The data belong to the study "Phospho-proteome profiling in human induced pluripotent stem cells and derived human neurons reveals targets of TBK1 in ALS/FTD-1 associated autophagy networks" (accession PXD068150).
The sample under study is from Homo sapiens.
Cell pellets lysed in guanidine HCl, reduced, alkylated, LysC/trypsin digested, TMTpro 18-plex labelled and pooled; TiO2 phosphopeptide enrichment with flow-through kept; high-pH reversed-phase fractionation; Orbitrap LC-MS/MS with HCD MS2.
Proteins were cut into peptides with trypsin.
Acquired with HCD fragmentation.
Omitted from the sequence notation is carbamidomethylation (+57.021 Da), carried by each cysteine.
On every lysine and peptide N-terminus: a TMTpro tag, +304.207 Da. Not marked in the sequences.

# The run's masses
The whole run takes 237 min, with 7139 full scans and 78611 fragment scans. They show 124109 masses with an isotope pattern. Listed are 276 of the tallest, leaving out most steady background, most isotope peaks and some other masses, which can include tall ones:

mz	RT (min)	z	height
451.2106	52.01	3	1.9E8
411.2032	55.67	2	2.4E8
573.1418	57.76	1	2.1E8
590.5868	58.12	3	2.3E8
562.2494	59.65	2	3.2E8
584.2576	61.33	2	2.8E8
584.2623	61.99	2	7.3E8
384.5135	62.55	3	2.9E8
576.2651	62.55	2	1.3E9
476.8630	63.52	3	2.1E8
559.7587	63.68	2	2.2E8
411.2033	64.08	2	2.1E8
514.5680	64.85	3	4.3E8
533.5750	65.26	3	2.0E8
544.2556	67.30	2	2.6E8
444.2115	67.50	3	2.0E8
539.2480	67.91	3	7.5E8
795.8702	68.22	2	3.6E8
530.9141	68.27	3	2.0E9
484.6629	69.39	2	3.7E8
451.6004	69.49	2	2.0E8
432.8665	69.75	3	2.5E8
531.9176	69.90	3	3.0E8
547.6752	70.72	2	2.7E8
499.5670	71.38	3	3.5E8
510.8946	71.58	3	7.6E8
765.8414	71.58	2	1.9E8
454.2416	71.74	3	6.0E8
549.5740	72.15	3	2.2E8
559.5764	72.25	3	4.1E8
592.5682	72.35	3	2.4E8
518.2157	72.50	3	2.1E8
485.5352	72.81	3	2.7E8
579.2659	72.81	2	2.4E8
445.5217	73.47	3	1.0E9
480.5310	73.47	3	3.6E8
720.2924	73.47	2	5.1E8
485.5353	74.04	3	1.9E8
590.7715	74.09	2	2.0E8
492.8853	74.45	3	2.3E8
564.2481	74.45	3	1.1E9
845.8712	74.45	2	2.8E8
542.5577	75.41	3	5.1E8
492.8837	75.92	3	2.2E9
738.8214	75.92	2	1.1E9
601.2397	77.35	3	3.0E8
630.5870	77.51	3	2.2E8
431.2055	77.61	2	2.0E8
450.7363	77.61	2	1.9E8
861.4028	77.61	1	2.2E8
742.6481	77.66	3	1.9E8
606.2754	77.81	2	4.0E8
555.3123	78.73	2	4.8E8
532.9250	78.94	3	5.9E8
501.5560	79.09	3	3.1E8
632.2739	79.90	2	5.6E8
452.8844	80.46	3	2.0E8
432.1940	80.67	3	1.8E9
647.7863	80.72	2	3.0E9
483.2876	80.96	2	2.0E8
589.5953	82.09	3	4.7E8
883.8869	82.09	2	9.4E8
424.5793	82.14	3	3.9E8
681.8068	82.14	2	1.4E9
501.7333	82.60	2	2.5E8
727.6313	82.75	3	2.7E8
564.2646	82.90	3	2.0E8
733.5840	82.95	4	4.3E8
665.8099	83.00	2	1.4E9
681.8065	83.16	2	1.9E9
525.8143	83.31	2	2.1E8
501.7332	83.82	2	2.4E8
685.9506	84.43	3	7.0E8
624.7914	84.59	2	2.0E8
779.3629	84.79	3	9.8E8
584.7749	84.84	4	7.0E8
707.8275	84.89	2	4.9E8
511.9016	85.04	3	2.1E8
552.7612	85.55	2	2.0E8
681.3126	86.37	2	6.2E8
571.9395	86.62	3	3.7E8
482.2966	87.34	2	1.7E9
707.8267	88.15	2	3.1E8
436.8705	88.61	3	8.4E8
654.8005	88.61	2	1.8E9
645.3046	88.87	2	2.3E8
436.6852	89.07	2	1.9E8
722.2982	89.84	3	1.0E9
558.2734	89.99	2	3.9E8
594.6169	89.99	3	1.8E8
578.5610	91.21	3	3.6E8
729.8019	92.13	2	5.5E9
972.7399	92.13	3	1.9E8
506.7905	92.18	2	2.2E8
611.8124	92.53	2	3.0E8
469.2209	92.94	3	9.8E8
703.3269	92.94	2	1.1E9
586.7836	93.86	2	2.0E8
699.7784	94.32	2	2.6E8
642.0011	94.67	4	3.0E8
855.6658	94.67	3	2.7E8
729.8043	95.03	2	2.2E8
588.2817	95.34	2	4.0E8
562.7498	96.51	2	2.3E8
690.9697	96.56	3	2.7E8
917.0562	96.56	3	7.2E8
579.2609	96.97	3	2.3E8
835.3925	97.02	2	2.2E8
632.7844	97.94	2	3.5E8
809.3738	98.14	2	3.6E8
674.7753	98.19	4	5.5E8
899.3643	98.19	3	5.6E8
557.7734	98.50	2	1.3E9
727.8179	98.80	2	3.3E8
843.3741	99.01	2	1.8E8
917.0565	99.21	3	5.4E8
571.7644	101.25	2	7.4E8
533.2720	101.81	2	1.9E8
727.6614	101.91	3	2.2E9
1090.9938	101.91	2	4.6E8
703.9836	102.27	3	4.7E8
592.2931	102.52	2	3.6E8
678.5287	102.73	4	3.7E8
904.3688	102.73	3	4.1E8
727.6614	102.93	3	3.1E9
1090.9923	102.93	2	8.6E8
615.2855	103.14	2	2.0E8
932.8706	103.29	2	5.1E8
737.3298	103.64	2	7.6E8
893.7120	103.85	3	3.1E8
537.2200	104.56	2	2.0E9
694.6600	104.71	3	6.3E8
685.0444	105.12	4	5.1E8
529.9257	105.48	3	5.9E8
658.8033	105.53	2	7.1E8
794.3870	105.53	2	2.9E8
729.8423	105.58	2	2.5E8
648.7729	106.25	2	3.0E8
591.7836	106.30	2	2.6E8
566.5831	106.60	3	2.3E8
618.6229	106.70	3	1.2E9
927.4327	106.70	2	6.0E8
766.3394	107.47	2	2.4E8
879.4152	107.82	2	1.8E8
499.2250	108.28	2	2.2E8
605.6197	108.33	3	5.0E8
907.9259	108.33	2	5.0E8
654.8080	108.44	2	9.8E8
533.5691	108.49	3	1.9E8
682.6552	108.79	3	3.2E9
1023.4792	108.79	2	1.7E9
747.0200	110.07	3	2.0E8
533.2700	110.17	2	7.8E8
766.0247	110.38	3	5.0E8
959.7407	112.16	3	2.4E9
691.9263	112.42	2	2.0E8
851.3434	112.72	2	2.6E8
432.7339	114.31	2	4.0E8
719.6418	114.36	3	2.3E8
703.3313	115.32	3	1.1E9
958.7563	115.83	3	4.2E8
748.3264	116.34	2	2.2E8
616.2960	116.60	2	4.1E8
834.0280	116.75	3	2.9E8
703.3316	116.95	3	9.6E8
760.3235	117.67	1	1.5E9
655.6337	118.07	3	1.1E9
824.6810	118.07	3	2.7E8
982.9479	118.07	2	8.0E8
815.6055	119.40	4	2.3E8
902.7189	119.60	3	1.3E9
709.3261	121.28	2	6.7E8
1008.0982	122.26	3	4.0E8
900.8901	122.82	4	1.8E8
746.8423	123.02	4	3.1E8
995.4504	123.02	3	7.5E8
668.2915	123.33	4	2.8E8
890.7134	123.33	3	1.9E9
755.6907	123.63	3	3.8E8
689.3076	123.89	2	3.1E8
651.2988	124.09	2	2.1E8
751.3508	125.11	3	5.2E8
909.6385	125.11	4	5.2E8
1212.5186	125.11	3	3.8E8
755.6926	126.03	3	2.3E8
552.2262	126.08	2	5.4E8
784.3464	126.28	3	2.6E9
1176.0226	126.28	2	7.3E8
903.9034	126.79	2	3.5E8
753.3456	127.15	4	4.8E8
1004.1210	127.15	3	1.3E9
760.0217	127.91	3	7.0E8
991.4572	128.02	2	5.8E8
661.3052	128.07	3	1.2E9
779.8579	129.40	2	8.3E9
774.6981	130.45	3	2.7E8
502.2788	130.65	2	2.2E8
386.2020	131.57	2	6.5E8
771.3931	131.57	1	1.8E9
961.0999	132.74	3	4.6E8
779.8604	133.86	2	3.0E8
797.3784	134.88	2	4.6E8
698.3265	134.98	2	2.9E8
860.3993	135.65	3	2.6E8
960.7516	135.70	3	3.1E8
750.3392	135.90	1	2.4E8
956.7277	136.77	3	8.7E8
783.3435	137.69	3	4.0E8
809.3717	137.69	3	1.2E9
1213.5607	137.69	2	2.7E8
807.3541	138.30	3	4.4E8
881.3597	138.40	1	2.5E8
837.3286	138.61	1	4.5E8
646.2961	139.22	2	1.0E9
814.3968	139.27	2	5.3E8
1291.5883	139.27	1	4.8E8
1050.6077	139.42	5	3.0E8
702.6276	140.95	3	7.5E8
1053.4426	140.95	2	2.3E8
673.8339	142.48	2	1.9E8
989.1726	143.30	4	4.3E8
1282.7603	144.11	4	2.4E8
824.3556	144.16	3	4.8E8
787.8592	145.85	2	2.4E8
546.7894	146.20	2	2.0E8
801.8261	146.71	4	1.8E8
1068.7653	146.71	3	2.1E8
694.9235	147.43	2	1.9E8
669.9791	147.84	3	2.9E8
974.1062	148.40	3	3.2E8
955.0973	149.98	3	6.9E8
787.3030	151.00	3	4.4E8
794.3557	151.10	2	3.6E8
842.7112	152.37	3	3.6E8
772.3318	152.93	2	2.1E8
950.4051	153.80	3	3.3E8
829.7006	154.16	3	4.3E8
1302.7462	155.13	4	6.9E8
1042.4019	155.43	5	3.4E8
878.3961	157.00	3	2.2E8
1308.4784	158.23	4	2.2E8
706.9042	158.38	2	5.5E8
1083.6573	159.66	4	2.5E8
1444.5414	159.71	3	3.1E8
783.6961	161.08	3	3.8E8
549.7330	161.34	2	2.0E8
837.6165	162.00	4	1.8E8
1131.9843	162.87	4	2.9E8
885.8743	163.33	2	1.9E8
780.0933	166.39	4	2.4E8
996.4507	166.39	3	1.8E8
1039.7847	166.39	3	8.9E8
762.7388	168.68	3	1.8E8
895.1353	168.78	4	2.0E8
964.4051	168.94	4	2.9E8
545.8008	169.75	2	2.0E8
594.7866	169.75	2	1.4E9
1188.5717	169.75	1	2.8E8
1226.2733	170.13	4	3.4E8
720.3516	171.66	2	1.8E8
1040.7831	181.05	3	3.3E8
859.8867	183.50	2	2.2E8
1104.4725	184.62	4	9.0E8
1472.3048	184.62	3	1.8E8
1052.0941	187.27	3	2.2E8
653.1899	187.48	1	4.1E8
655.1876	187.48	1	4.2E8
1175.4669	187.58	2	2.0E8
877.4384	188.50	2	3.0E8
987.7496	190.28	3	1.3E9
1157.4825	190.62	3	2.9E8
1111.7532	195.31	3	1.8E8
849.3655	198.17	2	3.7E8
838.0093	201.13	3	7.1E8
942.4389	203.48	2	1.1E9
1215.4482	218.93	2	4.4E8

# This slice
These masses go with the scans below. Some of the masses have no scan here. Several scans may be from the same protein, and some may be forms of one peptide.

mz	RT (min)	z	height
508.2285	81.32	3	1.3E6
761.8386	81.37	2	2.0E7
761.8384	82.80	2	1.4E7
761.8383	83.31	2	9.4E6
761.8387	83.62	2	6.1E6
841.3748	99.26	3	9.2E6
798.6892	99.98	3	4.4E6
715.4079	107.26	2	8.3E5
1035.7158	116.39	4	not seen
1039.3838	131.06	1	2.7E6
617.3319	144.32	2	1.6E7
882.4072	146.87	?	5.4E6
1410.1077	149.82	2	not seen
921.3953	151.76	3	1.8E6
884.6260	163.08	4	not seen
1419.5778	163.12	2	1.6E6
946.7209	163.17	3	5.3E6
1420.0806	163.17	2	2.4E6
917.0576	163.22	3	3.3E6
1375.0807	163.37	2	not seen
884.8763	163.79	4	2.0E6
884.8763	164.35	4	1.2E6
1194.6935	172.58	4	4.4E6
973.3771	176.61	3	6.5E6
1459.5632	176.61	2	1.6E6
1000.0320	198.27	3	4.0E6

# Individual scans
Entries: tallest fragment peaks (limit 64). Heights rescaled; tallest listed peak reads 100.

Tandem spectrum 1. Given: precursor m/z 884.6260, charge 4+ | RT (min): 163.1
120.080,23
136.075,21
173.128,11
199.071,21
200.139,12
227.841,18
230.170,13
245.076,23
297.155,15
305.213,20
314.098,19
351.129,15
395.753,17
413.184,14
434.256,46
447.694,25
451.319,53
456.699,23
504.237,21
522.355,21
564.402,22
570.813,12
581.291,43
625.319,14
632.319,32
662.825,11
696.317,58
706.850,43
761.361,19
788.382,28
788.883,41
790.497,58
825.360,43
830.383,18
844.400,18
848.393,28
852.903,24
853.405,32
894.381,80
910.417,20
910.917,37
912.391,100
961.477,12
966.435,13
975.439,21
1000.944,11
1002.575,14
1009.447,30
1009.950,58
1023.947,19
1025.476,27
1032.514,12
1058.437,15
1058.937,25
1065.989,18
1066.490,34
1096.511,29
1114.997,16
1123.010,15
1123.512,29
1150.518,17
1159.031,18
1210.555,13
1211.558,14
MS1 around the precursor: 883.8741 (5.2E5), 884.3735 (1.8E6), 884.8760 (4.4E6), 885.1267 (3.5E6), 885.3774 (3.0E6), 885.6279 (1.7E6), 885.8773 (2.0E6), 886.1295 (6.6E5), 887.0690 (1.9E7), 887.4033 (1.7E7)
Best match: EM(ox)DESLANLS(ph)EDEYY(ph)SEEERNAK - 25%; alternatively EM(ox)DESLANLS(ph)EDEY(ph)YSEEERNAK - 15%; alternatively EM(ox)DESLANLS(ph)EDEYYS(ph)EEERNAK - 15%; alternatively EM(ox)DESLANLSEDEYY(ph)S(ph)EEERNAK - 15%
Protein: Lysine-specific histone demethylase 1A (KDM1A, O60341), if the peptide is right
Ions assigned for the first candidate: b5 912.391 | b5-H2O 894.381 | b3 696.317 | y1 451.319 | b1 434.256 | b4 825.360 | b2 581.291 | b3-CH4SO 632.319 | b7 1096.511 | b5-CH4SO 848.393 | b6 1025.476 | y2 522.355 | imm. Y 136.075 | cleaved tag 305.213 | b4-CH4SO 761.361 | y8-NH3 2+ 625.319 | b8 iso1 1211.558 | b8 1210.555 | b6-CH4SO 961.477 | b7-CH4SO 1032.514

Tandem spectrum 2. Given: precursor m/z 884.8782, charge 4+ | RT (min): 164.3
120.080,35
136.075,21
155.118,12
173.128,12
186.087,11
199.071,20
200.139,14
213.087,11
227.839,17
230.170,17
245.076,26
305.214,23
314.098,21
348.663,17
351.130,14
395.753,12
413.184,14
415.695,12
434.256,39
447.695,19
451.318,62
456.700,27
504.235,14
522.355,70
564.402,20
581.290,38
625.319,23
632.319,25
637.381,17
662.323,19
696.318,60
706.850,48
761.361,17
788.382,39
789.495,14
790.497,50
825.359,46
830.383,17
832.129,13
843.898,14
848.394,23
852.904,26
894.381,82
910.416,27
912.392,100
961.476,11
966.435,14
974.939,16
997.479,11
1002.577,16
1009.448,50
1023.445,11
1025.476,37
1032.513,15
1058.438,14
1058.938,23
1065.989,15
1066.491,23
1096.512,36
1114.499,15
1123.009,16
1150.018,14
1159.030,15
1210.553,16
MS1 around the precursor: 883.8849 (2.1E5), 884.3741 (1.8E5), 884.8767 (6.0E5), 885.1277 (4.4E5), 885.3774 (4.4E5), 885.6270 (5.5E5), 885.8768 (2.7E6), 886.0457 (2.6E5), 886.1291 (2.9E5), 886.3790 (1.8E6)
Best match: EM(ox)DESLANLS(ph)EDEY(ph)YSEEERN(deam)AK - 75%; alternatively EM(ox)DESLANLS(ph)EDEYY(ph)SEEERNAK via the M+1 peak - 5%
Protein: Lysine-specific histone demethylase 1A (KDM1A, O60341), if the peptide is right
Ions assigned for the first candidate: b5 912.392 | b5-H2O 894.381 | y2 522.355 | y1 451.318 | b3 696.318 | y9-H2O 2+ 706.850 | b4 825.359 | b1 434.256 | b2 581.290 | b6 1025.476 | b7 1096.512 | internal DE 245.076 | b3-CH4SO 632.319 | y14-H3PO4 2+ iso1 1058.938 | cleaved tag 305.214 | b5-CH4SO 848.394 | y8-H2O 2+ 625.319 | imm. Y 136.075 | b4-CH4SO 761.361 | y3 637.381 | b8 1210.553 | b7-CH4SO 1032.513 | y14-H3PO4 2+ 1058.438 | internal AN 186.087 | a6 997.479 | b6-CH4SO 961.476

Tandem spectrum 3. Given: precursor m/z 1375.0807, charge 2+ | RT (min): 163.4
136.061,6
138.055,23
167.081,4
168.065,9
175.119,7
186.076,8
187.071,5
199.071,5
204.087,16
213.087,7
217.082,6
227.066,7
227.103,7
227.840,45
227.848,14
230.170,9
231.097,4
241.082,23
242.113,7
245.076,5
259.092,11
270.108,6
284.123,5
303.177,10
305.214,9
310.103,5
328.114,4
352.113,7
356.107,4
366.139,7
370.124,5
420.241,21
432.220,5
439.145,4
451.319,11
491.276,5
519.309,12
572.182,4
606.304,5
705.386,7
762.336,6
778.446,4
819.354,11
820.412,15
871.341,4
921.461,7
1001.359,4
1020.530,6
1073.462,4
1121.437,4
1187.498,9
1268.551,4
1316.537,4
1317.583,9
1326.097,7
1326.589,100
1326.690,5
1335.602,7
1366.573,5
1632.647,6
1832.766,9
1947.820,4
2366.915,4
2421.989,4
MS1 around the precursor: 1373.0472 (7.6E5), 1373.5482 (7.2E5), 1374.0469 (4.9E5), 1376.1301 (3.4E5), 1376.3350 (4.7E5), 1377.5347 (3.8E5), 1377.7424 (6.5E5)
Best match: DVWDTVGEEEGGGAGS(ph)GGGSEEGAR - 99%
Protein: Kinesin-like protein KIF1C (KIF1C, O43896)
Ions assigned: b1 420.241 | b4 820.412 | b2 519.309 | y9 819.354 | y3 303.177 | y15-H3PO4 1187.498 | cleaved tag 305.214 | y1 175.119 | b5 921.461 | precursor-H3PO4 2+ 1326.097 | b3 705.386 | y8 762.336 | b6 1020.530 | precursor-NH3 2+ 1366.573 | y4 432.220 | y16-H3PO4 1316.537 | y13-H3PO4 1073.462

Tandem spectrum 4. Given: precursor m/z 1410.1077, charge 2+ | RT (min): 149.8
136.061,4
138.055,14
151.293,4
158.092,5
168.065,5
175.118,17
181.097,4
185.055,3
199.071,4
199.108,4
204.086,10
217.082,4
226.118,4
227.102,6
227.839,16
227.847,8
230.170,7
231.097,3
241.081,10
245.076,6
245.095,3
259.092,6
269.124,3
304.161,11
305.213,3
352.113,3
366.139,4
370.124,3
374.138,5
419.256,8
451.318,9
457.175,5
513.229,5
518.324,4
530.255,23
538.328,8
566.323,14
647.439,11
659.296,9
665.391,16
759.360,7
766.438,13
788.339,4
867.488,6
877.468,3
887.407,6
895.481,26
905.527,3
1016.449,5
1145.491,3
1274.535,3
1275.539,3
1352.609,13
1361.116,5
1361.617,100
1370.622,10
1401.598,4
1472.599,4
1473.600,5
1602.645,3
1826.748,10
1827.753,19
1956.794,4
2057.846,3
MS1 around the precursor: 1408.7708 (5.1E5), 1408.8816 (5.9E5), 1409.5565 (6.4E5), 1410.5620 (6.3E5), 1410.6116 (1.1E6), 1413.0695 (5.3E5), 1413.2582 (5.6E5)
Best match: GGFVTEPQEES(ph)EEEVEEPEER - 99%
Protein: Ras GTPase-activating protein-binding protein 1 (G3BP1, Q13283)
Ions assigned: b6 895.481 | y4 530.255 | y15-H3PO4 iso1 1827.753 | y1 175.118 | b4 665.391 | b3 566.323 | b5 766.438 | y2 304.161 | y15-H3PO4 1826.748 | y5 659.296 | b2 419.256 | a3 538.328 | y7 887.407 | a6 867.488 | y4-NH3 513.229 | y1-NH3 158.092 | y12-H3PO4 iso1 1473.600 | y8 1016.449 | precursor-H3PO4 2+ 1361.116 | y6 788.339 | y12-H3PO4 1472.599 | precursor-NH3 2+ 1401.598 | b6-H2O 877.468 | cleaved tag 305.213 | y9 1145.491 | y10 iso1 1275.539 | y10 1274.535

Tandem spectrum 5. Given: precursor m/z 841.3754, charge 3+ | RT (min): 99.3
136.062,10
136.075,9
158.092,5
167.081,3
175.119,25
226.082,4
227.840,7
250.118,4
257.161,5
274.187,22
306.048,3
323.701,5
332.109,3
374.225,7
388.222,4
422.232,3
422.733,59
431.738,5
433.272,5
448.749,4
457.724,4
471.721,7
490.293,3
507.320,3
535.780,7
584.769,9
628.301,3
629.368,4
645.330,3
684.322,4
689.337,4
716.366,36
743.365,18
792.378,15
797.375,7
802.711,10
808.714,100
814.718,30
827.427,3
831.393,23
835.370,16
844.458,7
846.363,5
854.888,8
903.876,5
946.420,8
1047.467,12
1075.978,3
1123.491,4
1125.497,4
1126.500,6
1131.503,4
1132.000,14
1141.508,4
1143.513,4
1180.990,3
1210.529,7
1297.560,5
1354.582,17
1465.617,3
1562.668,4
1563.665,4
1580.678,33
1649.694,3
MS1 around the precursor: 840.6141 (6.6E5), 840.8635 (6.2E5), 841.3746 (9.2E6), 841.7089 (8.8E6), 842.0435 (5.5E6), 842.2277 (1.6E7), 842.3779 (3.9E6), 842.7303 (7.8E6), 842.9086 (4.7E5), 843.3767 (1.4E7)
Best match: QGRES(ph)PEGSYTDDANQEVR - 99%
Protein: Formin-binding protein 1-like (FNBP1L, Q5T0N5)
Ions assigned: precursor-H3PO4 3+ 808.714 | b5-H3PO4 2+ 422.733 | y6 716.366 | y14 1580.678 | y1 175.119 | y7 831.393 | y2 274.187 | y12 1354.582 | precursor-H2O 3+ 835.370 | y9 1047.467 | imm. Y 136.075 | b7 2+ 584.769 | y8 946.420 | b13-H3PO4 2+ 854.888 | y10 1210.529 | b5-H3PO4 844.458 | b5 2+ 471.721 | b7-H3PO4 2+ 535.780 | b12-H3PO4 2+ 797.375 | y11 1297.560 | y1-NH3 158.092 | b1 433.272 | b12 2+ 846.363 | b3 2+ 323.701 | b13 2+ 903.876 | y2-NH3 257.161 | b4 2+ 388.222 | b10-H3PO4 2+ 689.337 | y14-NH3 1563.665 | b3-NH3 629.368 | y14-H2O 1562.668 | y5-NH3 628.301 | y13-H2O 1465.617 | y5 645.330 | y15-H3PO4 1649.694 | b17-H3PO4 2+ 1075.978 | internal TDD 332.109 | b2 490.293

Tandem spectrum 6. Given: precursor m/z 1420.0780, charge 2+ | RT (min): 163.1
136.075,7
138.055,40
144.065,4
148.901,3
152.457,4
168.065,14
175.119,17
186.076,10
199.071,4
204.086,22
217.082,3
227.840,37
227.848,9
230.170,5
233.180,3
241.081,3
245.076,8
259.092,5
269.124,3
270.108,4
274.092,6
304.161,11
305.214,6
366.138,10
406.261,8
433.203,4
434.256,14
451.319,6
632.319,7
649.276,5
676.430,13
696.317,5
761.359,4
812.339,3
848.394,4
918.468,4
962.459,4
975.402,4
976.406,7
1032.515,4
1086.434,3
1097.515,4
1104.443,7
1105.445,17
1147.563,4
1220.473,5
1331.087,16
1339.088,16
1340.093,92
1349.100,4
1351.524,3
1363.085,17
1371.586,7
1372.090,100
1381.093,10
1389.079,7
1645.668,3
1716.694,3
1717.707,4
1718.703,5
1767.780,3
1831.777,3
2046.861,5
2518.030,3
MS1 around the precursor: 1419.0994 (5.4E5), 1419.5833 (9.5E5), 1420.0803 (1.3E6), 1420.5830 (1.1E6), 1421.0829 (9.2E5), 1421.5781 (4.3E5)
Best match: EM(ox)DES(ph)LANLSEDEYYSEEER via the M+1 peak - 90%
Protein: Lysine-specific histone demethylase 1A (KDM1A, O60341)
Ions assigned: y1 175.119 | b6 1105.445 | b1 434.256 | y2 304.161 | a1 406.261 | y8 1104.443 | imm. Y 136.075 | b3-CH4SO 632.319 | y7 iso1 976.406 | cleaved tag 305.214 | b12-H2O iso2 1718.703 | y5 649.276 | b3 696.317 | y7 975.402 | b12-H2O iso1 1717.707 | y3 433.203 | b4-CH4SO 761.359 | b12-H2O 1716.694 | y8-H2O 1086.434 | y6 812.339

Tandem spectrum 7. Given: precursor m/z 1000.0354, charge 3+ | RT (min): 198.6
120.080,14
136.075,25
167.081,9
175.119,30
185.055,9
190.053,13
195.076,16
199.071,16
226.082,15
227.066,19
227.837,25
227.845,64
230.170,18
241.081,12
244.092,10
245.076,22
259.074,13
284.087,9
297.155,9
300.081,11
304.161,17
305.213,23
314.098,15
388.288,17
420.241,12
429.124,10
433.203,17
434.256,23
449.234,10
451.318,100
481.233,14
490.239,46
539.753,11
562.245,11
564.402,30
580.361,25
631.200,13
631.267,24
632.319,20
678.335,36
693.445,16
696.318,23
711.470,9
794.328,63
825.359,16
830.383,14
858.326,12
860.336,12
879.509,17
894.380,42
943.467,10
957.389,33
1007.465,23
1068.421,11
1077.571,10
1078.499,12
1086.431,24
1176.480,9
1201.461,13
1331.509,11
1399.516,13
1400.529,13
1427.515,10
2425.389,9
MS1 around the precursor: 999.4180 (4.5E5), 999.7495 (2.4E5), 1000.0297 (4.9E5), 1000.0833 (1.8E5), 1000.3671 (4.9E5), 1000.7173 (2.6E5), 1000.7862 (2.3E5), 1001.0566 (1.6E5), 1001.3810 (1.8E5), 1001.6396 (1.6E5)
Best match: EM(ox)DES(ph)LANLS(ph)EDEYYS(ph)EEER - 99%
Protein: Lysine-specific histone demethylase 1A (KDM1A, O60341)
Ions assigned: y6-H3PO4 794.328 | b5-H3PO4 894.380 | y7-H3PO4 957.389 | y1 175.119 | imm. Y 136.075 | y5-H3PO4 631.267 | y8-H3PO4 1086.431 | b3 696.318 | b1 434.256 | cleaved tag 305.213 | b6-H3PO4 1007.465 | b3-CH4SO 632.319 | y3 433.203 | y2 304.161 | b4 825.359 | y9-H3PO4 1201.461 | b7-H3PO4 1078.499 | y4 562.245 | b7 1176.480

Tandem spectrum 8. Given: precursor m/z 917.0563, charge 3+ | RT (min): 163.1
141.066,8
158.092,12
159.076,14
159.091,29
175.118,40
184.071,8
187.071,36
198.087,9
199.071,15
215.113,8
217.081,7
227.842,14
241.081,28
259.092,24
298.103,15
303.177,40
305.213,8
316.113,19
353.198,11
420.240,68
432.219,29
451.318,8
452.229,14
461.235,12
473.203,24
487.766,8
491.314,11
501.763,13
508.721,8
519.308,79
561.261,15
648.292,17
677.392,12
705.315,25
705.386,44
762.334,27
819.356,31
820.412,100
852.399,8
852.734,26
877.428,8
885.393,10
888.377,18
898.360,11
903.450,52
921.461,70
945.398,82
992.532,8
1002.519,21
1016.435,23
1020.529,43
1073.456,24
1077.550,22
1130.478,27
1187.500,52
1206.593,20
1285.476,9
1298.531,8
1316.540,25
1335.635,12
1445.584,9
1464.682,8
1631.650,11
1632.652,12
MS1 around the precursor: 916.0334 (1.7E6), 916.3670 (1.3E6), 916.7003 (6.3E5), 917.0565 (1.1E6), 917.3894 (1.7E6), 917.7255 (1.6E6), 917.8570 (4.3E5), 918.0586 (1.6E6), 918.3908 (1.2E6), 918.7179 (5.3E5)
The same neutral mass as scan 3, in a different charge state and at about the same time. Recurring here: that scan's b4, b5, b6, y1, y3, y4, y8 and y9.
Best match: DVWDTVGEEEGGGAGS(ph)GGGSEEGAR - 99%
Protein: Kinesin-like protein KIF1C (KIF1C, O43896)
Ions assigned: b4 820.412 | y11-H3PO4 945.398 | b2 519.308 | b5 921.461 | b1 420.240 | y15-H3PO4 1187.500 | b5-H2O 903.450 | b3 705.386 | b6 1020.529 | y3 303.177 | y1 175.118 | internal GE 187.071 | y9 819.356 | imm. W 159.091 | y4 432.219 | internal EE-H2O 241.081 | y14-H3PO4 1130.478 | y8 762.334 | y16-H3PO4 1316.540 | y7 705.315 | internal EE 259.092 | y11-H3PO4 2+ 473.203 | y13-H3PO4 1073.456 | y12-H3PO4 1016.435 | b7 1077.550 | b6-H2O 1002.519 | b8 1206.593 | internal GEE 316.113 | y10-H3PO4 888.377 | y6 648.292 | internal DT-H2O 199.071 | internal GEE-H2O 298.103 | y5 561.261 | internal GE-CO 159.076 | y19-H3PO4 iso1 1632.652 | a3 677.392 | y1-NH3 158.092 | b9 1335.635 | a2 491.314 | y19-H3PO4 1631.650 | y17-H3PO4 1445.584 | y15 1285.476 | a6 992.532 | b10 1464.682 | cleaved tag 305.213 | y12-H3PO4 2+ 508.721 | internal DT 217.081

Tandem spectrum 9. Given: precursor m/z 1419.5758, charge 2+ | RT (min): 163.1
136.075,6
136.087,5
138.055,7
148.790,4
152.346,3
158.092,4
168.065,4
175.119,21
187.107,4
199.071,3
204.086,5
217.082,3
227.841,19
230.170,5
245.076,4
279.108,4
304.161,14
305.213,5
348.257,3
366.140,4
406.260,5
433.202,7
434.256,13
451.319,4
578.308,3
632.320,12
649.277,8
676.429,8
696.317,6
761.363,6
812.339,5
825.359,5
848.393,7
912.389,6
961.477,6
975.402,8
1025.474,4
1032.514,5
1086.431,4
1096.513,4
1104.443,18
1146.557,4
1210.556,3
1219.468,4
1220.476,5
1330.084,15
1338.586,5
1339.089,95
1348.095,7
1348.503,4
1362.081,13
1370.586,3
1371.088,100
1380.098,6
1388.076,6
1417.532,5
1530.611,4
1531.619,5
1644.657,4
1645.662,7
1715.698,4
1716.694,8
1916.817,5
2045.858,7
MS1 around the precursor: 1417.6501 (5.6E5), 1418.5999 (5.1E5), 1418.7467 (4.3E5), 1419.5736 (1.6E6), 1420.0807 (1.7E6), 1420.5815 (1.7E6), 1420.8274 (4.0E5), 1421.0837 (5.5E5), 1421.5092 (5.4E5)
Relative to scan 7, this peptide measures about 159.95 Da lighter. Shared peaks include scan 7's b1, b3, b4, y1, y2 and y3.
Best match: EM(ox)DESLANLS(ph)EDEYYSEEER - 99%
Protein: Lysine-specific histone demethylase 1A (KDM1A, O60341)
Ions assigned: y1 175.119 | y8 1104.443 | y2 304.161 | b1 434.256 | b3-CH4SO 632.320 | y7 975.402 | b12-H2O 1716.694 | y5 649.277 | y13-H3PO4 iso1 1645.662 | b5-CH4SO 848.393 | y3 433.202 | imm. Y 136.075 | b4-CH4SO 761.363 | b5 912.389 | b3 696.317 | b6-CH4SO 961.477 | y12-H3PO4 iso1 1531.619 | b7-CH4SO 1032.514 | y6 812.339 | cleaved tag 305.213 | b4 825.359 | a1 406.260 | y11-H3PO4 1417.532 | y9 iso1 1220.476 | y12-H3PO4 1530.611 | y9 1219.468 | y14-H3PO4 1715.698 | b6 1025.474 | y8-H2O 1086.431 | y13-H3PO4 1644.657 | b7 1096.513 | y1-NH3 158.092 | b8-CH4SO 1146.557 | y10 1348.503 | b8 1210.556 | precursor-H3PO4 2+ 1370.586

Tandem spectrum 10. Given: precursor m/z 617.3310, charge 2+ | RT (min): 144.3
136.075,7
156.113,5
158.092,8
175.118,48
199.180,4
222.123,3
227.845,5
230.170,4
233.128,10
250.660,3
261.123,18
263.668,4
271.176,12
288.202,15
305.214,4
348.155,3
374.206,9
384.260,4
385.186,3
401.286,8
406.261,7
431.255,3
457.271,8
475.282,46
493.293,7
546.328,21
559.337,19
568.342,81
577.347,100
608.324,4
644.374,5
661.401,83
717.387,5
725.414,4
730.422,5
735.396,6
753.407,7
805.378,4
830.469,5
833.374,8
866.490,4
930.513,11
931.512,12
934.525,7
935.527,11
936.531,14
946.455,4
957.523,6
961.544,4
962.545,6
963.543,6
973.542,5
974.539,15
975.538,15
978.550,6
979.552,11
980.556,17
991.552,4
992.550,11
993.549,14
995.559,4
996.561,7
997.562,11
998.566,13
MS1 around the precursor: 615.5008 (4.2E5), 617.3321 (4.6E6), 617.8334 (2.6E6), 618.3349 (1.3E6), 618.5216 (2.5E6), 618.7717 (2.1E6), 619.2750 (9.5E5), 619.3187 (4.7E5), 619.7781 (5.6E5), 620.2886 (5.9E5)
Best match: TS(ph)PYILR - 98%
Protein: Centromere protein F (CENPF, P49454)
Ions assigned: y5 661.401 | precursor-H3PO4 2+ 568.342 | y1 175.118 | b2-H3PO4 475.282 | internal PY 261.123 | y2 288.202 | y2-NH3 271.176 | internal PY-CO 233.128 | internal PYI 374.206 | y1-NH3 158.092 | b4 833.374 | y3 401.286 | b1 406.261 | imm. Y 136.075 | b4-H3PO4 735.396 | y5-NH3 644.374 | y6-H3PO4 730.422 | b5 946.455 | cleaved tag 305.214 | precursor-H2O 2+ 608.324 | y3-NH3 384.260 | a4 805.378

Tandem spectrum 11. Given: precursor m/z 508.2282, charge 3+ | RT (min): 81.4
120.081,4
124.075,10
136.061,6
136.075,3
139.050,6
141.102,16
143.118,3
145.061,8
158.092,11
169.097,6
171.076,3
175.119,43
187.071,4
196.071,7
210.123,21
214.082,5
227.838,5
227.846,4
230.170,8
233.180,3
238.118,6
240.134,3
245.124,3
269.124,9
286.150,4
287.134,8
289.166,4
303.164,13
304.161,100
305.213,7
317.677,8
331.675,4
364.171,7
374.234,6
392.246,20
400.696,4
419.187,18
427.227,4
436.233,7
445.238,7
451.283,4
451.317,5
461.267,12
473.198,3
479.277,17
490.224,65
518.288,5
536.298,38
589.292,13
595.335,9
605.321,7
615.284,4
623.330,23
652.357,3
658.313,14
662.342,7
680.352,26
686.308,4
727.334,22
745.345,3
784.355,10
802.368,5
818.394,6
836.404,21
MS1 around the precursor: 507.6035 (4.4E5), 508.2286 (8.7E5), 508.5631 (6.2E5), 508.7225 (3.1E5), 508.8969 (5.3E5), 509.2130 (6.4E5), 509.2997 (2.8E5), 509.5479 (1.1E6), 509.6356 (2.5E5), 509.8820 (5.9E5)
Best match: SSGSGSS(ph)VADER - 95%
Protein: GRB2-associated-binding protein 1 (GAB1, Q13480)
Ions assigned: y2 304.161 | y4 490.224 | y1 175.119 | b3 536.298 | b5 680.352 | b4 623.330 | b7-H3PO4 836.404 | b1 392.246 | y3 419.187 | b2 479.277 | y6-H3PO4 658.313 | y5 589.292 | b2-H2O 461.267 | y1-NH3 158.092 | a4 595.335 | internal SG 145.061 | y2-NH3 287.134 | cleaved tag 305.213 | b4-H2O 605.321 | b5-H2O 662.342 | b3-H2O 518.288 | y8-H3PO4 802.368 | internal AD 187.071 | y2-H2O 286.150 | a2 451.283 | a5 652.357 | y7-H3PO4 745.345 | y4-NH3 473.198

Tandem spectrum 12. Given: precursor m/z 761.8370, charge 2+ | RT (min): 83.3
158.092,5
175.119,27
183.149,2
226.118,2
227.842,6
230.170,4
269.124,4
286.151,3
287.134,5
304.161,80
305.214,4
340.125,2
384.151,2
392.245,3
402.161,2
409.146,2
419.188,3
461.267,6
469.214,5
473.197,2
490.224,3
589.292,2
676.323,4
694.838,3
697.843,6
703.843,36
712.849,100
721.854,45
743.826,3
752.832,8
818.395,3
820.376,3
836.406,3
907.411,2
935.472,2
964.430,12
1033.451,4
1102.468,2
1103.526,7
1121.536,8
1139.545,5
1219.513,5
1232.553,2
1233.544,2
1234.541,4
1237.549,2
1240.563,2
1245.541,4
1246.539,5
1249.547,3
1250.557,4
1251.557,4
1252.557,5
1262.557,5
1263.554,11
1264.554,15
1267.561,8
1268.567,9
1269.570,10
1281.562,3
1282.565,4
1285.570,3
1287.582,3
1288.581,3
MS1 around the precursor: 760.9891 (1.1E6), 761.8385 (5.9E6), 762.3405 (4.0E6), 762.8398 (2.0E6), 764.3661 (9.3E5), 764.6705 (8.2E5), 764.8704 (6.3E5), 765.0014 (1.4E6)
The same neutral mass as scan 11, at another charge, but 2 min later. A modification may sit on another residue here, which would move the fragments between the two sites. The peaks in common include that scan's b1, y1, y2, y3, y4 and y5.
Best match: SS(ph)GSGSSVADER - 98%
Protein: GRB2-associated-binding protein 1 (GAB1, Q13480)
Ions assigned: precursor-H3PO4 2+ 712.849 | y2 304.161 | y1 175.119 | y10 964.430 | precursor-H2O 2+ 752.832 | b10-H3PO4 1121.536 | b2-H3PO4 461.267 | b10 1219.513 | y2-NH3 287.134 | y1-NH3 158.092 | b8 1033.451 | cleaved tag 305.214 | y6 676.323 | b1 392.245 | y8 820.376 | y2-H2O 286.151 | y3 419.188 | y4 490.224 | b7-H3PO4 836.406 | y9 907.411 | y3-NH3 402.161 | b8-H3PO4 935.472 | y4-NH3 473.197 | y5 589.292

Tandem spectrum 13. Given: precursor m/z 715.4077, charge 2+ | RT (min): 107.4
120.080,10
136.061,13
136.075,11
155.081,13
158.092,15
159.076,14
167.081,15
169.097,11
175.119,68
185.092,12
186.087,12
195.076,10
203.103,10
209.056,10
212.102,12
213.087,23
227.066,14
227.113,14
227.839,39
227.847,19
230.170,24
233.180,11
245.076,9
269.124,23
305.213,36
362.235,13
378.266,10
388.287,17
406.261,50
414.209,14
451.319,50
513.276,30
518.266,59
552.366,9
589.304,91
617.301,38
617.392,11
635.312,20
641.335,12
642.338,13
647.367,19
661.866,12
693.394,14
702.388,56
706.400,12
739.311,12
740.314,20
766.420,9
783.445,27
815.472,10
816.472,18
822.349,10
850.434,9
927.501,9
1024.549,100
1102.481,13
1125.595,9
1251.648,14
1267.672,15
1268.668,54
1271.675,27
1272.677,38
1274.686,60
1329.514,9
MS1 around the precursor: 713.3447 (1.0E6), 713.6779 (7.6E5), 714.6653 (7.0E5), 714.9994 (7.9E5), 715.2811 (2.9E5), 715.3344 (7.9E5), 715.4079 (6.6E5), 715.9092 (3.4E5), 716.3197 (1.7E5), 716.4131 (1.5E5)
Best match: TPGSPGNLQVR - 90%
Protein: Glutaminyl-peptide cyclotransferase-like protein (QPCTL, Q9NXS2)
Ions assigned: y10 1024.549 | y1 175.119 | b1 406.261 | cleaved tag 305.213 | y7 783.445 | internal PGN 269.124 | b4 647.367 | y1-NH3 158.092 | precursor-H2O 2+ 706.400 | a1 378.266 | y9 927.501 | y7-NH3 766.420

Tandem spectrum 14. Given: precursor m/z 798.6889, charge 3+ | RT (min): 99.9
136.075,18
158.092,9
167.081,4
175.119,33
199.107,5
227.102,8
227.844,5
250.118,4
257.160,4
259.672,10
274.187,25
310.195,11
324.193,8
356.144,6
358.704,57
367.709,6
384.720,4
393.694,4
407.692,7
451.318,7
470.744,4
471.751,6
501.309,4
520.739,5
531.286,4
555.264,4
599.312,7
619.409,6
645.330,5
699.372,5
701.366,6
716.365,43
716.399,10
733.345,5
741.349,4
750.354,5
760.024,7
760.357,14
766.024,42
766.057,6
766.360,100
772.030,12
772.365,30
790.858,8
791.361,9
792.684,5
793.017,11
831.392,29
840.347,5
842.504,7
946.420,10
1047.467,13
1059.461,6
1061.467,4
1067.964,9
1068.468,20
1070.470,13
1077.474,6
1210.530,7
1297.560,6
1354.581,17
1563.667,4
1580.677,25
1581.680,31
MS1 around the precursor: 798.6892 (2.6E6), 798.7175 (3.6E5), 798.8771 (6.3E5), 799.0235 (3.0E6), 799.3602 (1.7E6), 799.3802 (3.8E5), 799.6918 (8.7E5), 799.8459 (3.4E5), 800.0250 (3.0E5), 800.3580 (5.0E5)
Against scan 5, the neutral mass is about 128.06 Da lighter. Recurring here: scan 5's y6, y7, y8, y9, y10, y11, y12 and y14. Shifted by that mass, divided by the ion's charge: that scan's b3 2+ to 259.672 (b2 2+ here), b4 2+ to 324.193 (b3 2+ here), b5 2+ to 407.692 (b4 2+ here), b7 2+ to 520.739 (b6 2+ here).
Best match: GRES(ph)PEGSYTDDANQEVR - 99%
Protein: Formin-binding protein 1-like (FNBP1L, Q5T0N5)
Ions assigned: precursor-H3PO4 3+ iso1 766.360 | b4-H3PO4 2+ 358.704 | y6 716.365 | precursor-H3PO4 3+ 766.024 | y1 175.119 | y14 iso1 1581.680 | y7 831.392 | y14 1580.677 | y2 274.187 | imm. Y 136.075 | y12 1354.581 | y9 1047.467 | precursor-NH3 3+ 793.017 | b2 2+ 259.672 | y8 946.420 | b4-H3PO4 716.399 | y1-NH3 158.092 | internal PE 227.102 | b3 2+ 324.193 | y10 1210.530 | b4 2+ 407.692 | b6-H3PO4 2+ 471.751 | y11 1297.560 | precursor-H2O 3+ 792.684 | b11-H3PO4 2+ 733.345 | internal PE-CO 199.107 | b6 2+ 520.739 | y5 645.330 | b11 1563.667 | y2-NH3 257.160 | y4 531.286 | b2-NH3 501.309

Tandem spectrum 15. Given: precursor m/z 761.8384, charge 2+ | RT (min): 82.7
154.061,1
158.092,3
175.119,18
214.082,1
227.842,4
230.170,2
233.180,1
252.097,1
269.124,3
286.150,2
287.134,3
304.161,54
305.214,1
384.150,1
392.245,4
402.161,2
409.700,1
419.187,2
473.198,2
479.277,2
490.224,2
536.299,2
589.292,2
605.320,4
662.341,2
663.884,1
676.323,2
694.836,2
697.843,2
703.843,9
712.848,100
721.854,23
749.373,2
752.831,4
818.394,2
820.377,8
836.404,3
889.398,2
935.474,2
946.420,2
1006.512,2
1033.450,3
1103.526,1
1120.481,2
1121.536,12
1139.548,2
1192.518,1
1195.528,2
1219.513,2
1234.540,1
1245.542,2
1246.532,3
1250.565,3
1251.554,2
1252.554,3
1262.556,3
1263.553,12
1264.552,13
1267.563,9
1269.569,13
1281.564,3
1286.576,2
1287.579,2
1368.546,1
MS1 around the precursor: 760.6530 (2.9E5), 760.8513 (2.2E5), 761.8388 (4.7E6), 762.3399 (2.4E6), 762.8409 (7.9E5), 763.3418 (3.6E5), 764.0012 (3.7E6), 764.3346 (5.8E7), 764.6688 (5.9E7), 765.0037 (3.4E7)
The same neutral mass as scan 11, in a different charge state. A modification may sit on another residue here, which would move the fragments between the two sites. The peaks in common include that scan's b1, b2, b3, y1, y2, y3, y4 and y5.
Best match: SSGS(ph)GSSVADER - 99%
Protein: GRB2-associated-binding protein 1 (GAB1, Q13480)
Ions assigned: precursor-H3PO4 2+ 712.848 | y2 304.161 | y1 175.119 | b10-H3PO4 1121.536 | y8 820.377 | b4-H3PO4 605.320 | precursor-H2O 2+ 752.831 | b1 392.245 | b7-H3PO4 836.404 | b8 1033.450 | y1-NH3 158.092 | y2-NH3 287.134 | b2 479.277 | b8-H3PO4 935.474 | y6 676.323 | y2-H2O 286.150 | b10 1219.513 | y4 490.224 | y3 419.187 | b6-H3PO4 749.373 | y10-H3PO4 946.420 | b3 536.299 | b9-H3PO4 1006.512 | b5-H3PO4 662.341 | y5 589.292 | y3-NH3 402.161 | y4-NH3 473.198 | y9-H3PO4 889.398 | cleaved tag 305.214

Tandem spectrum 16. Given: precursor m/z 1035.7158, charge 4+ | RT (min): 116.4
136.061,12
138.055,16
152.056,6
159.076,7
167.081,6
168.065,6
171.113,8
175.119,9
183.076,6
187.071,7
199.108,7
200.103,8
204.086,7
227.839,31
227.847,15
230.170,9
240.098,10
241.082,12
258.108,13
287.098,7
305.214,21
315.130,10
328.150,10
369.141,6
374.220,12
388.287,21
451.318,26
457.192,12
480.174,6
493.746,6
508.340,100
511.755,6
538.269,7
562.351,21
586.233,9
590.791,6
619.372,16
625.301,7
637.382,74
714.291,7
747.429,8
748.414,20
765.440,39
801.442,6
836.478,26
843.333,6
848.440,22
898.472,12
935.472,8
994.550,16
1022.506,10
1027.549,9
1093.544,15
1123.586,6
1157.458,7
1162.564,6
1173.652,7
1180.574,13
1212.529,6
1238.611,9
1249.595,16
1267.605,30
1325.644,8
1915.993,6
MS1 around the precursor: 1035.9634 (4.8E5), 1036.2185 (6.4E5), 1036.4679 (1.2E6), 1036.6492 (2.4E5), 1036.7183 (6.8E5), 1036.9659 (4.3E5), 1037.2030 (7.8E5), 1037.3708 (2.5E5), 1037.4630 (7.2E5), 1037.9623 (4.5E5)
Best match: none found

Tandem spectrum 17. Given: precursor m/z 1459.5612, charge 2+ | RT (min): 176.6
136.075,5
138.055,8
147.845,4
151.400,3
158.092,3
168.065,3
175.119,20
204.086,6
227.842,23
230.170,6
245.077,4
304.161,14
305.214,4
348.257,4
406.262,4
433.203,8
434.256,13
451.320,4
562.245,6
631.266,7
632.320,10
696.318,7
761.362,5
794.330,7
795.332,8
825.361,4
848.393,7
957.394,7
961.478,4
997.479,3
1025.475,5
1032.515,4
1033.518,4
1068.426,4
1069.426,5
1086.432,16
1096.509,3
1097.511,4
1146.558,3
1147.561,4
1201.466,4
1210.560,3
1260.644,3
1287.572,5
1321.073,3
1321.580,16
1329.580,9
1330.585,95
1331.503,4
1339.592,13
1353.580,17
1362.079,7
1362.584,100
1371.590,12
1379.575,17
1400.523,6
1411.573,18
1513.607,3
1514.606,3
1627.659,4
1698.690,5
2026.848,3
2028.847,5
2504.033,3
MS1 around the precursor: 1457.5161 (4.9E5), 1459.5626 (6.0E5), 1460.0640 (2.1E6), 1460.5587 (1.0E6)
Compared with scan 9, the neutral mass is about 79.97 Da heavier. The peaks in common include that scan's b3, b4, b6, b7, b8, y1, y2 and y3.
Best match: EM(ox)DESLANLS(ph)EDEYYS(ph)EEER - 99%
Protein: Lysine-specific histone demethylase 1A (KDM1A, O60341)
Ions assigned: y1 175.119 | y8-H3PO4 1086.432 | y2 304.161 | b1 434.256 | b3-CH4SO 632.320 | y3 433.203 | b3 696.318 | y7-H3PO4 957.394 | y5-H3PO4 631.266 | y6-H3PO4 794.330 | b5-CH4SO 848.393 | y4 562.245 | b6 1025.475 | b4-CH4SO 761.362 | imm. Y 136.075 | cleaved tag 305.214 | a1 406.262 | b7 iso1 1097.511 | b7-CH4SO iso1 1033.518 | b7-CH4SO 1032.515 | y9-H3PO4 1201.466 | b4 825.361 | b8-CH4SO iso1 1147.561 | b6-CH4SO 961.478 | y1-NH3 158.092 | b8 1210.560 | b7 1096.509 | b8-CH4SO 1146.558 | a6 997.479

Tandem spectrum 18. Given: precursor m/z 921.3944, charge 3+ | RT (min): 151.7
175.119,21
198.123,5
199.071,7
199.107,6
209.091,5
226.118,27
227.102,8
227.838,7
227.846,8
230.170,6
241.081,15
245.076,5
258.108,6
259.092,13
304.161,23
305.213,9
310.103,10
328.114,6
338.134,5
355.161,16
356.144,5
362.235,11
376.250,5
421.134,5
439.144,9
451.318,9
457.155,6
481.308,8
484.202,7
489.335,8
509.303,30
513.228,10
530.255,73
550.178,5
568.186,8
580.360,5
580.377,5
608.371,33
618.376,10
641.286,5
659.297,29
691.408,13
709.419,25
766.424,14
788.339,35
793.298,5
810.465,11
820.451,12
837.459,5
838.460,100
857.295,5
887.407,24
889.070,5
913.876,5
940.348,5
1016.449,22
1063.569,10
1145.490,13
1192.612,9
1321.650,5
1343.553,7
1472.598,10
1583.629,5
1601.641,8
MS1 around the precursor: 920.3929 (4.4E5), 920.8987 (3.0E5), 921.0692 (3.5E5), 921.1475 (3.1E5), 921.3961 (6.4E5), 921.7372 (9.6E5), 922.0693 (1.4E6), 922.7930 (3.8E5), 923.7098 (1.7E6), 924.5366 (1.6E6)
Compared with scan 4, the neutral mass is about 57.04 Da lighter. The peaks in common include that scan's y1, y2, y4, y5, y6, y7, y8 and y9. Shifted by that mass: scan 4's b6 to 838.460 (b5 here).
Best match: GFVTEPQEES(ph)EEEVEEPEER - 90%
Protein: Ras GTPase-activating protein-binding protein 1 (G3BP1, Q13283)
Ions assigned: b5 838.460 | y4 530.255 | y6 788.339 | b3 608.371 | b2 509.303 | y5 659.297 | internal PQ 226.118 | b4 709.419 | y7 887.407 | y2 304.161 | y8 1016.449 | y1 175.119 | internal EPQ 355.161 | internal EE-H2O 241.081 | b4-H2O 691.408 | y9 1145.490 | internal EE 259.092 | b5-H2O 820.451 | b1 362.235 | a5 810.465 | y4-NH3 513.228 | b7 1063.569 | y12-H3PO4 1472.598 | b8 1192.612 | cleaved tag 305.213 | a2 481.308 | internal EP 227.102 | y13-H3PO4 1601.641 | y11-H3PO4 1343.553 | internal EPQE 484.202 | internal EP-CO 199.107 | internal QE 258.108 | internal PQ-CO 198.123 | internal EEP 356.144 | a3 580.377 | b9 1321.650 | internal EEP-H2O 338.134 | internal EP-H2O 209.091 | y5-H2O 641.286 | y15-H3PO4 2+ 913.876

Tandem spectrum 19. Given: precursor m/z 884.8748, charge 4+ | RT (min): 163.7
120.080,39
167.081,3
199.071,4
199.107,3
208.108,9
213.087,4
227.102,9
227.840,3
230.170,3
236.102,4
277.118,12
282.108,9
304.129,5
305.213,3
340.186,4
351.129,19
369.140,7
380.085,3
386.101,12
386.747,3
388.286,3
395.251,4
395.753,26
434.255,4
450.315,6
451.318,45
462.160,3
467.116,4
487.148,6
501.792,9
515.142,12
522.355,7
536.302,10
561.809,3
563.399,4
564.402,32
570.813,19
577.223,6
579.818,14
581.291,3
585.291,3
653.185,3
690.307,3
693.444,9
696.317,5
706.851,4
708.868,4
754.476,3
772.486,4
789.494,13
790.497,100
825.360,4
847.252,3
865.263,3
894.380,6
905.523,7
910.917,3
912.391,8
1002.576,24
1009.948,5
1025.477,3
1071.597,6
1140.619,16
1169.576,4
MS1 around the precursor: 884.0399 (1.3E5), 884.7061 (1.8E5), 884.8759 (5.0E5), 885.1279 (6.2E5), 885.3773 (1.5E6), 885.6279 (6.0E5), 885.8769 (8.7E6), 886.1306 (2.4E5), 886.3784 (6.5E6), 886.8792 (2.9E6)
Best match: EM(ox)DESLAN(deam)LSEDEY(ph)Y(ph)SEEERNAK - 30%; alternatively EM(ox)DESLANLSEDEY(ph)Y(ph)SEEERN(deam)AK - 25%
Protein: Lysine-specific histone demethylase 1A (KDM1A, O60341), if the peptide is right
Ions assigned for the first candidate: y1 451.318 | b5 912.391 | y2 522.355 | b5-H2O 894.380 | b3 696.317 | b1 434.255 | b4 825.360 | cleaved tag 305.213 | b2 581.291 | b6 1025.477

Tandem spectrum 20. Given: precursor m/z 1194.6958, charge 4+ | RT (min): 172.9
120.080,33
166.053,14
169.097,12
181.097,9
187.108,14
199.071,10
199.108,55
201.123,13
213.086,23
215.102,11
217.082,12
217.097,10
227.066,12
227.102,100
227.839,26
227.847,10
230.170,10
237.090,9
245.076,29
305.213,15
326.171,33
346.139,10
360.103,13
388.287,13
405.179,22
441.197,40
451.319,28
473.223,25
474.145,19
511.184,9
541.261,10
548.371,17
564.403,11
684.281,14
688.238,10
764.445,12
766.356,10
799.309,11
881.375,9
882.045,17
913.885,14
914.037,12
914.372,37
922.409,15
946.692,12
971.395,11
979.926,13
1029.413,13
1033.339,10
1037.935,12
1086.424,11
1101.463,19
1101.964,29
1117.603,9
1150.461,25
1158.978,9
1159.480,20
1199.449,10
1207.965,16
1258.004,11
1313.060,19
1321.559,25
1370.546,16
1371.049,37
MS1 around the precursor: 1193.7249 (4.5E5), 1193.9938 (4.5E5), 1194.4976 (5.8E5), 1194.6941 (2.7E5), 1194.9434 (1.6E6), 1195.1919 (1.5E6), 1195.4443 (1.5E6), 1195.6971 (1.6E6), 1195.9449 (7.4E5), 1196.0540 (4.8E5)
Best match: none found

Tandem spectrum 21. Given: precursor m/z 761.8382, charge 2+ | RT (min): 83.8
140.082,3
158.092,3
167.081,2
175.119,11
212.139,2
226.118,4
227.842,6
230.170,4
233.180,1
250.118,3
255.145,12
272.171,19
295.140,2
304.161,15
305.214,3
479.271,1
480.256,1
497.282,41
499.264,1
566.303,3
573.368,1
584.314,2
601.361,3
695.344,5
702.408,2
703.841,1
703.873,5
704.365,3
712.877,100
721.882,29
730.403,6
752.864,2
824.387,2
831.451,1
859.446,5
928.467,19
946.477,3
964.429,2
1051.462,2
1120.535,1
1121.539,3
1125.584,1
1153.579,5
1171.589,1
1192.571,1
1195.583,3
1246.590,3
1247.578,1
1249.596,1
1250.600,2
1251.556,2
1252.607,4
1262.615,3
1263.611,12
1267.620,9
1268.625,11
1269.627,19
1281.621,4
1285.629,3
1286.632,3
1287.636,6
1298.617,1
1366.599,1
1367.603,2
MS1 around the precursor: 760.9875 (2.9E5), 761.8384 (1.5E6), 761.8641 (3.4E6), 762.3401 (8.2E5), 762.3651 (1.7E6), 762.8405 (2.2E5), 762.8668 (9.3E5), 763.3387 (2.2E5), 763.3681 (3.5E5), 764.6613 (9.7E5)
The same precursor as scan 12. A modification may sit on another residue here, which would move the fragments between the two sites. The peaks in common include that scan's y1, y2 and y10.
Best match: S(ph)SGSGSSVADER - 80%
Protein: GRB2-associated-binding protein 1 (GAB1, Q13480), if the peptide is right
Ions assigned: y2 304.161 | y1 175.119 | b10-H3PO4 1121.539 | cleaved tag 305.214 | y1-NH3 158.092 | y10 964.429 | y11 1051.462 | b11-H3PO4 1250.600

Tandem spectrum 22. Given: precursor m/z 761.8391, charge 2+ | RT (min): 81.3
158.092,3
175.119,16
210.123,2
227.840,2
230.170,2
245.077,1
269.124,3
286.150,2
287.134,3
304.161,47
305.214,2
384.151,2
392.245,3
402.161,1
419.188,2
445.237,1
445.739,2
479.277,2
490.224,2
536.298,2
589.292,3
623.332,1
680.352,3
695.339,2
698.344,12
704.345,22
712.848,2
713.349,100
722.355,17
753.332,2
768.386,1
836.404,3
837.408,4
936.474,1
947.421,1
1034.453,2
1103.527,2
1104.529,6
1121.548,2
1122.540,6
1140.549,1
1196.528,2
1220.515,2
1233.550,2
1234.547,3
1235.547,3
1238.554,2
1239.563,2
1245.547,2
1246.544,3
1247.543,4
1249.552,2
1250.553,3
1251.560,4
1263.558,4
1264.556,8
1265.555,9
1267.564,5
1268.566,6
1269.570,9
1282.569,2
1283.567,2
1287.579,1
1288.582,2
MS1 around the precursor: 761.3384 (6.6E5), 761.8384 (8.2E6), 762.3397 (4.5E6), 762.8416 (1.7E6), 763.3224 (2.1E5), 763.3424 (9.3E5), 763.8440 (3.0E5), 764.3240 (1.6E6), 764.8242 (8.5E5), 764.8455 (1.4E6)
Same neutral mass as scan 11, at another charge and at about the same time. A modification may sit on another residue here, which would move the fragments between the two sites. Shared peaks include that scan's b3, b4, b5, y1, y2, y3, y4 and y5.
Best match: SSGSGS(ph)SVADER - 55%; alternatively SSGSGSS(ph)VADER - 45%
Protein: GRB2-associated-binding protein 1 (GAB1, Q13480)
Ions assigned for the first candidate: y2 304.161 | y1 175.119 | b7-H3PO4 iso1 837.408 | b7-H3PO4 836.404 | y5 589.292 | y1-NH3 158.092 | b1 392.245 | y2-NH3 287.134 | b5 680.352 | y4 490.224 | y2-H2O 286.150 | y3 419.188 | precursor-H3PO4 2+ 712.848 | b2 479.277 | b3 536.298 | cleaved tag 305.214 | b4 623.332 | y3-NH3 402.161

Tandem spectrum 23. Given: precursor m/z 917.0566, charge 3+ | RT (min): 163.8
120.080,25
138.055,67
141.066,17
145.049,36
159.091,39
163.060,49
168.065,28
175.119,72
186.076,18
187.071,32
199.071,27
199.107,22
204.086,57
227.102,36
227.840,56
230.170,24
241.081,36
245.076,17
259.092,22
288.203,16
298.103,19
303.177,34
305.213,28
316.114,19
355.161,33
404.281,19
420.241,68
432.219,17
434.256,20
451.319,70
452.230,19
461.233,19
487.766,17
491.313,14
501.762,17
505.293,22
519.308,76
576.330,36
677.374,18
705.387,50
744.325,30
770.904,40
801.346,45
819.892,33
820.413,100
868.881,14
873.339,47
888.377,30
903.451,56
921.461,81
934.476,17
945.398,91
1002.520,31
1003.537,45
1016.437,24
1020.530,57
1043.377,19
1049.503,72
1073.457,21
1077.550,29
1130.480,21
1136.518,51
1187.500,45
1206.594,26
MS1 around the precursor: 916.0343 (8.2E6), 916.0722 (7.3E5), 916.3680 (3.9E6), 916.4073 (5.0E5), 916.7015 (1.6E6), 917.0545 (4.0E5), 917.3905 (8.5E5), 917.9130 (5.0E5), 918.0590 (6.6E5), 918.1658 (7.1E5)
Same precursor as scan 8. A modification may sit on another residue here, which would move the fragments between the two sites. Recurring here: scan 8's b4, b5, b6, b7, b8, y1, y3 and y4.
Best match: DVWDTVGEEEGGGAGSGGGS(ph)EEGAR - 99%
Protein: Kinesin-like protein KIF1C (KIF1C, O43896)
Ions assigned: b4 820.413 | y11-H3PO4 945.398 | b5 921.461 | b2 519.308 | y1 175.119 | b1 420.241 | b6 1020.530 | b5-H2O 903.451 | b3 705.387 | y9-H3PO4 801.346 | y15-H3PO4 1187.500 | imm. W 159.091 | internal EE-H2O 241.081 | y3 303.177 | internal GE 187.071 | b6-H2O 1002.520 | y10-H3PO4 888.377 | y8-H3PO4 744.325 | b7 1077.550 | cleaved tag 305.213 | b8 1206.594 | y12-H3PO4 1016.437 | internal EE 259.092 | y14-H3PO4 1130.480 | y13-H3PO4 1073.457 | y11 1043.377 | internal GEE-H2O 298.103 | internal GEE 316.114 | y4 432.219 | a2 491.313

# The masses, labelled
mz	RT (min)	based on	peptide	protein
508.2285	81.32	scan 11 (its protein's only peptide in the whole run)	SSGSGSS(ph)VADER	GAB1 (rests on one peptide)
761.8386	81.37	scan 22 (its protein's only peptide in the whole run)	SSGSGS(ph)SVADER (site uncertain)	GAB1 (rests on one peptide)
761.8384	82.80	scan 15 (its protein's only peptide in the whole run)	SSGS(ph)GSSVADER	GAB1 (rests on one peptide)
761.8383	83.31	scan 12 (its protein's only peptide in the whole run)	SS(ph)GSGSSVADER	GAB1 (rests on one peptide)
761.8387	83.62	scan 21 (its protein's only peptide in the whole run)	S(ph)SGSGSSVADER (uncertain)	GAB1, if the peptide is right (rests on one peptide)
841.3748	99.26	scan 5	QGRES(ph)PEGSYTDDANQEVR	FNBP1L
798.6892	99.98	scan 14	GRES(ph)PEGSYTDDANQEVR	FNBP1L
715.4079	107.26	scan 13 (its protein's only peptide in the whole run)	TPGSPGNLQVR	QPCTL (rests on one peptide)
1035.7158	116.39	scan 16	unassigned	-
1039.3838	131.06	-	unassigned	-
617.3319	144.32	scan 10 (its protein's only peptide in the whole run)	TS(ph)PYILR	CENPF (rests on one peptide)
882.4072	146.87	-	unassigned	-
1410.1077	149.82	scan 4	GGFVTEPQEES(ph)EEEVEEPEER	G3BP1
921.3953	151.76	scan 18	GFVTEPQEES(ph)EEEVEEPEER	G3BP1
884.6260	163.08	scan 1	EM(ox)DESLANLS(ph)EDEYY(ph)SEEERNAK (only a guess)	KDM1A, if the peptide is right
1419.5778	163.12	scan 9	EM(ox)DESLANLS(ph)EDEYYSEEER	KDM1A
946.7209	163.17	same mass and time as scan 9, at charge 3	EM(ox)DESLANLS(ph)EDEYYSEEER	KDM1A
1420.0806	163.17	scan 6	EM(ox)DES(ph)LANLSEDEYYSEEER via the M+1 peak	KDM1A
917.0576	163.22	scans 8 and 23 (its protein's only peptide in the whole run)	DVWDTVGEEEGGGAGS(ph)GGGSEEGAR	KIF1C (rests on one peptide)
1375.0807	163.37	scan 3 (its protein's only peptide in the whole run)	DVWDTVGEEEGGGAGS(ph)GGGSEEGAR	KIF1C (rests on one peptide)
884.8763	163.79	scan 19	EM(ox)DESLAN(deam)LSEDEY(ph)Y(ph)SEEERNAK (only a guess)	KDM1A, if the peptide is right
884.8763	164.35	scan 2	EM(ox)DESLANLS(ph)EDEY(ph)YSEEERN(deam)AK (uncertain)	KDM1A, if the peptide is right
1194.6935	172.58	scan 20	unassigned	-
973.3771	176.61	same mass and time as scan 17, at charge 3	EM(ox)DESLANLS(ph)EDEYYS(ph)EEER	KDM1A
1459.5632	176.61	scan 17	EM(ox)DESLANLS(ph)EDEYYS(ph)EEER	KDM1A
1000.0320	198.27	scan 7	EM(ox)DES(ph)LANLS(ph)EDEYYS(ph)EEER	KDM1A

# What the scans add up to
- Scans 4 and 18: 2 peptides of Ras GTPase-activating protein-binding protein 1 (G3BP1, Q13283). These scans cover residues 139-159 of its 466 residues.
- Scans 5 and 14: 2 peptides of Formin-binding protein 1-like (FNBP1L, Q5T0N5). These scans cover residues 497-515 of its 605 residues.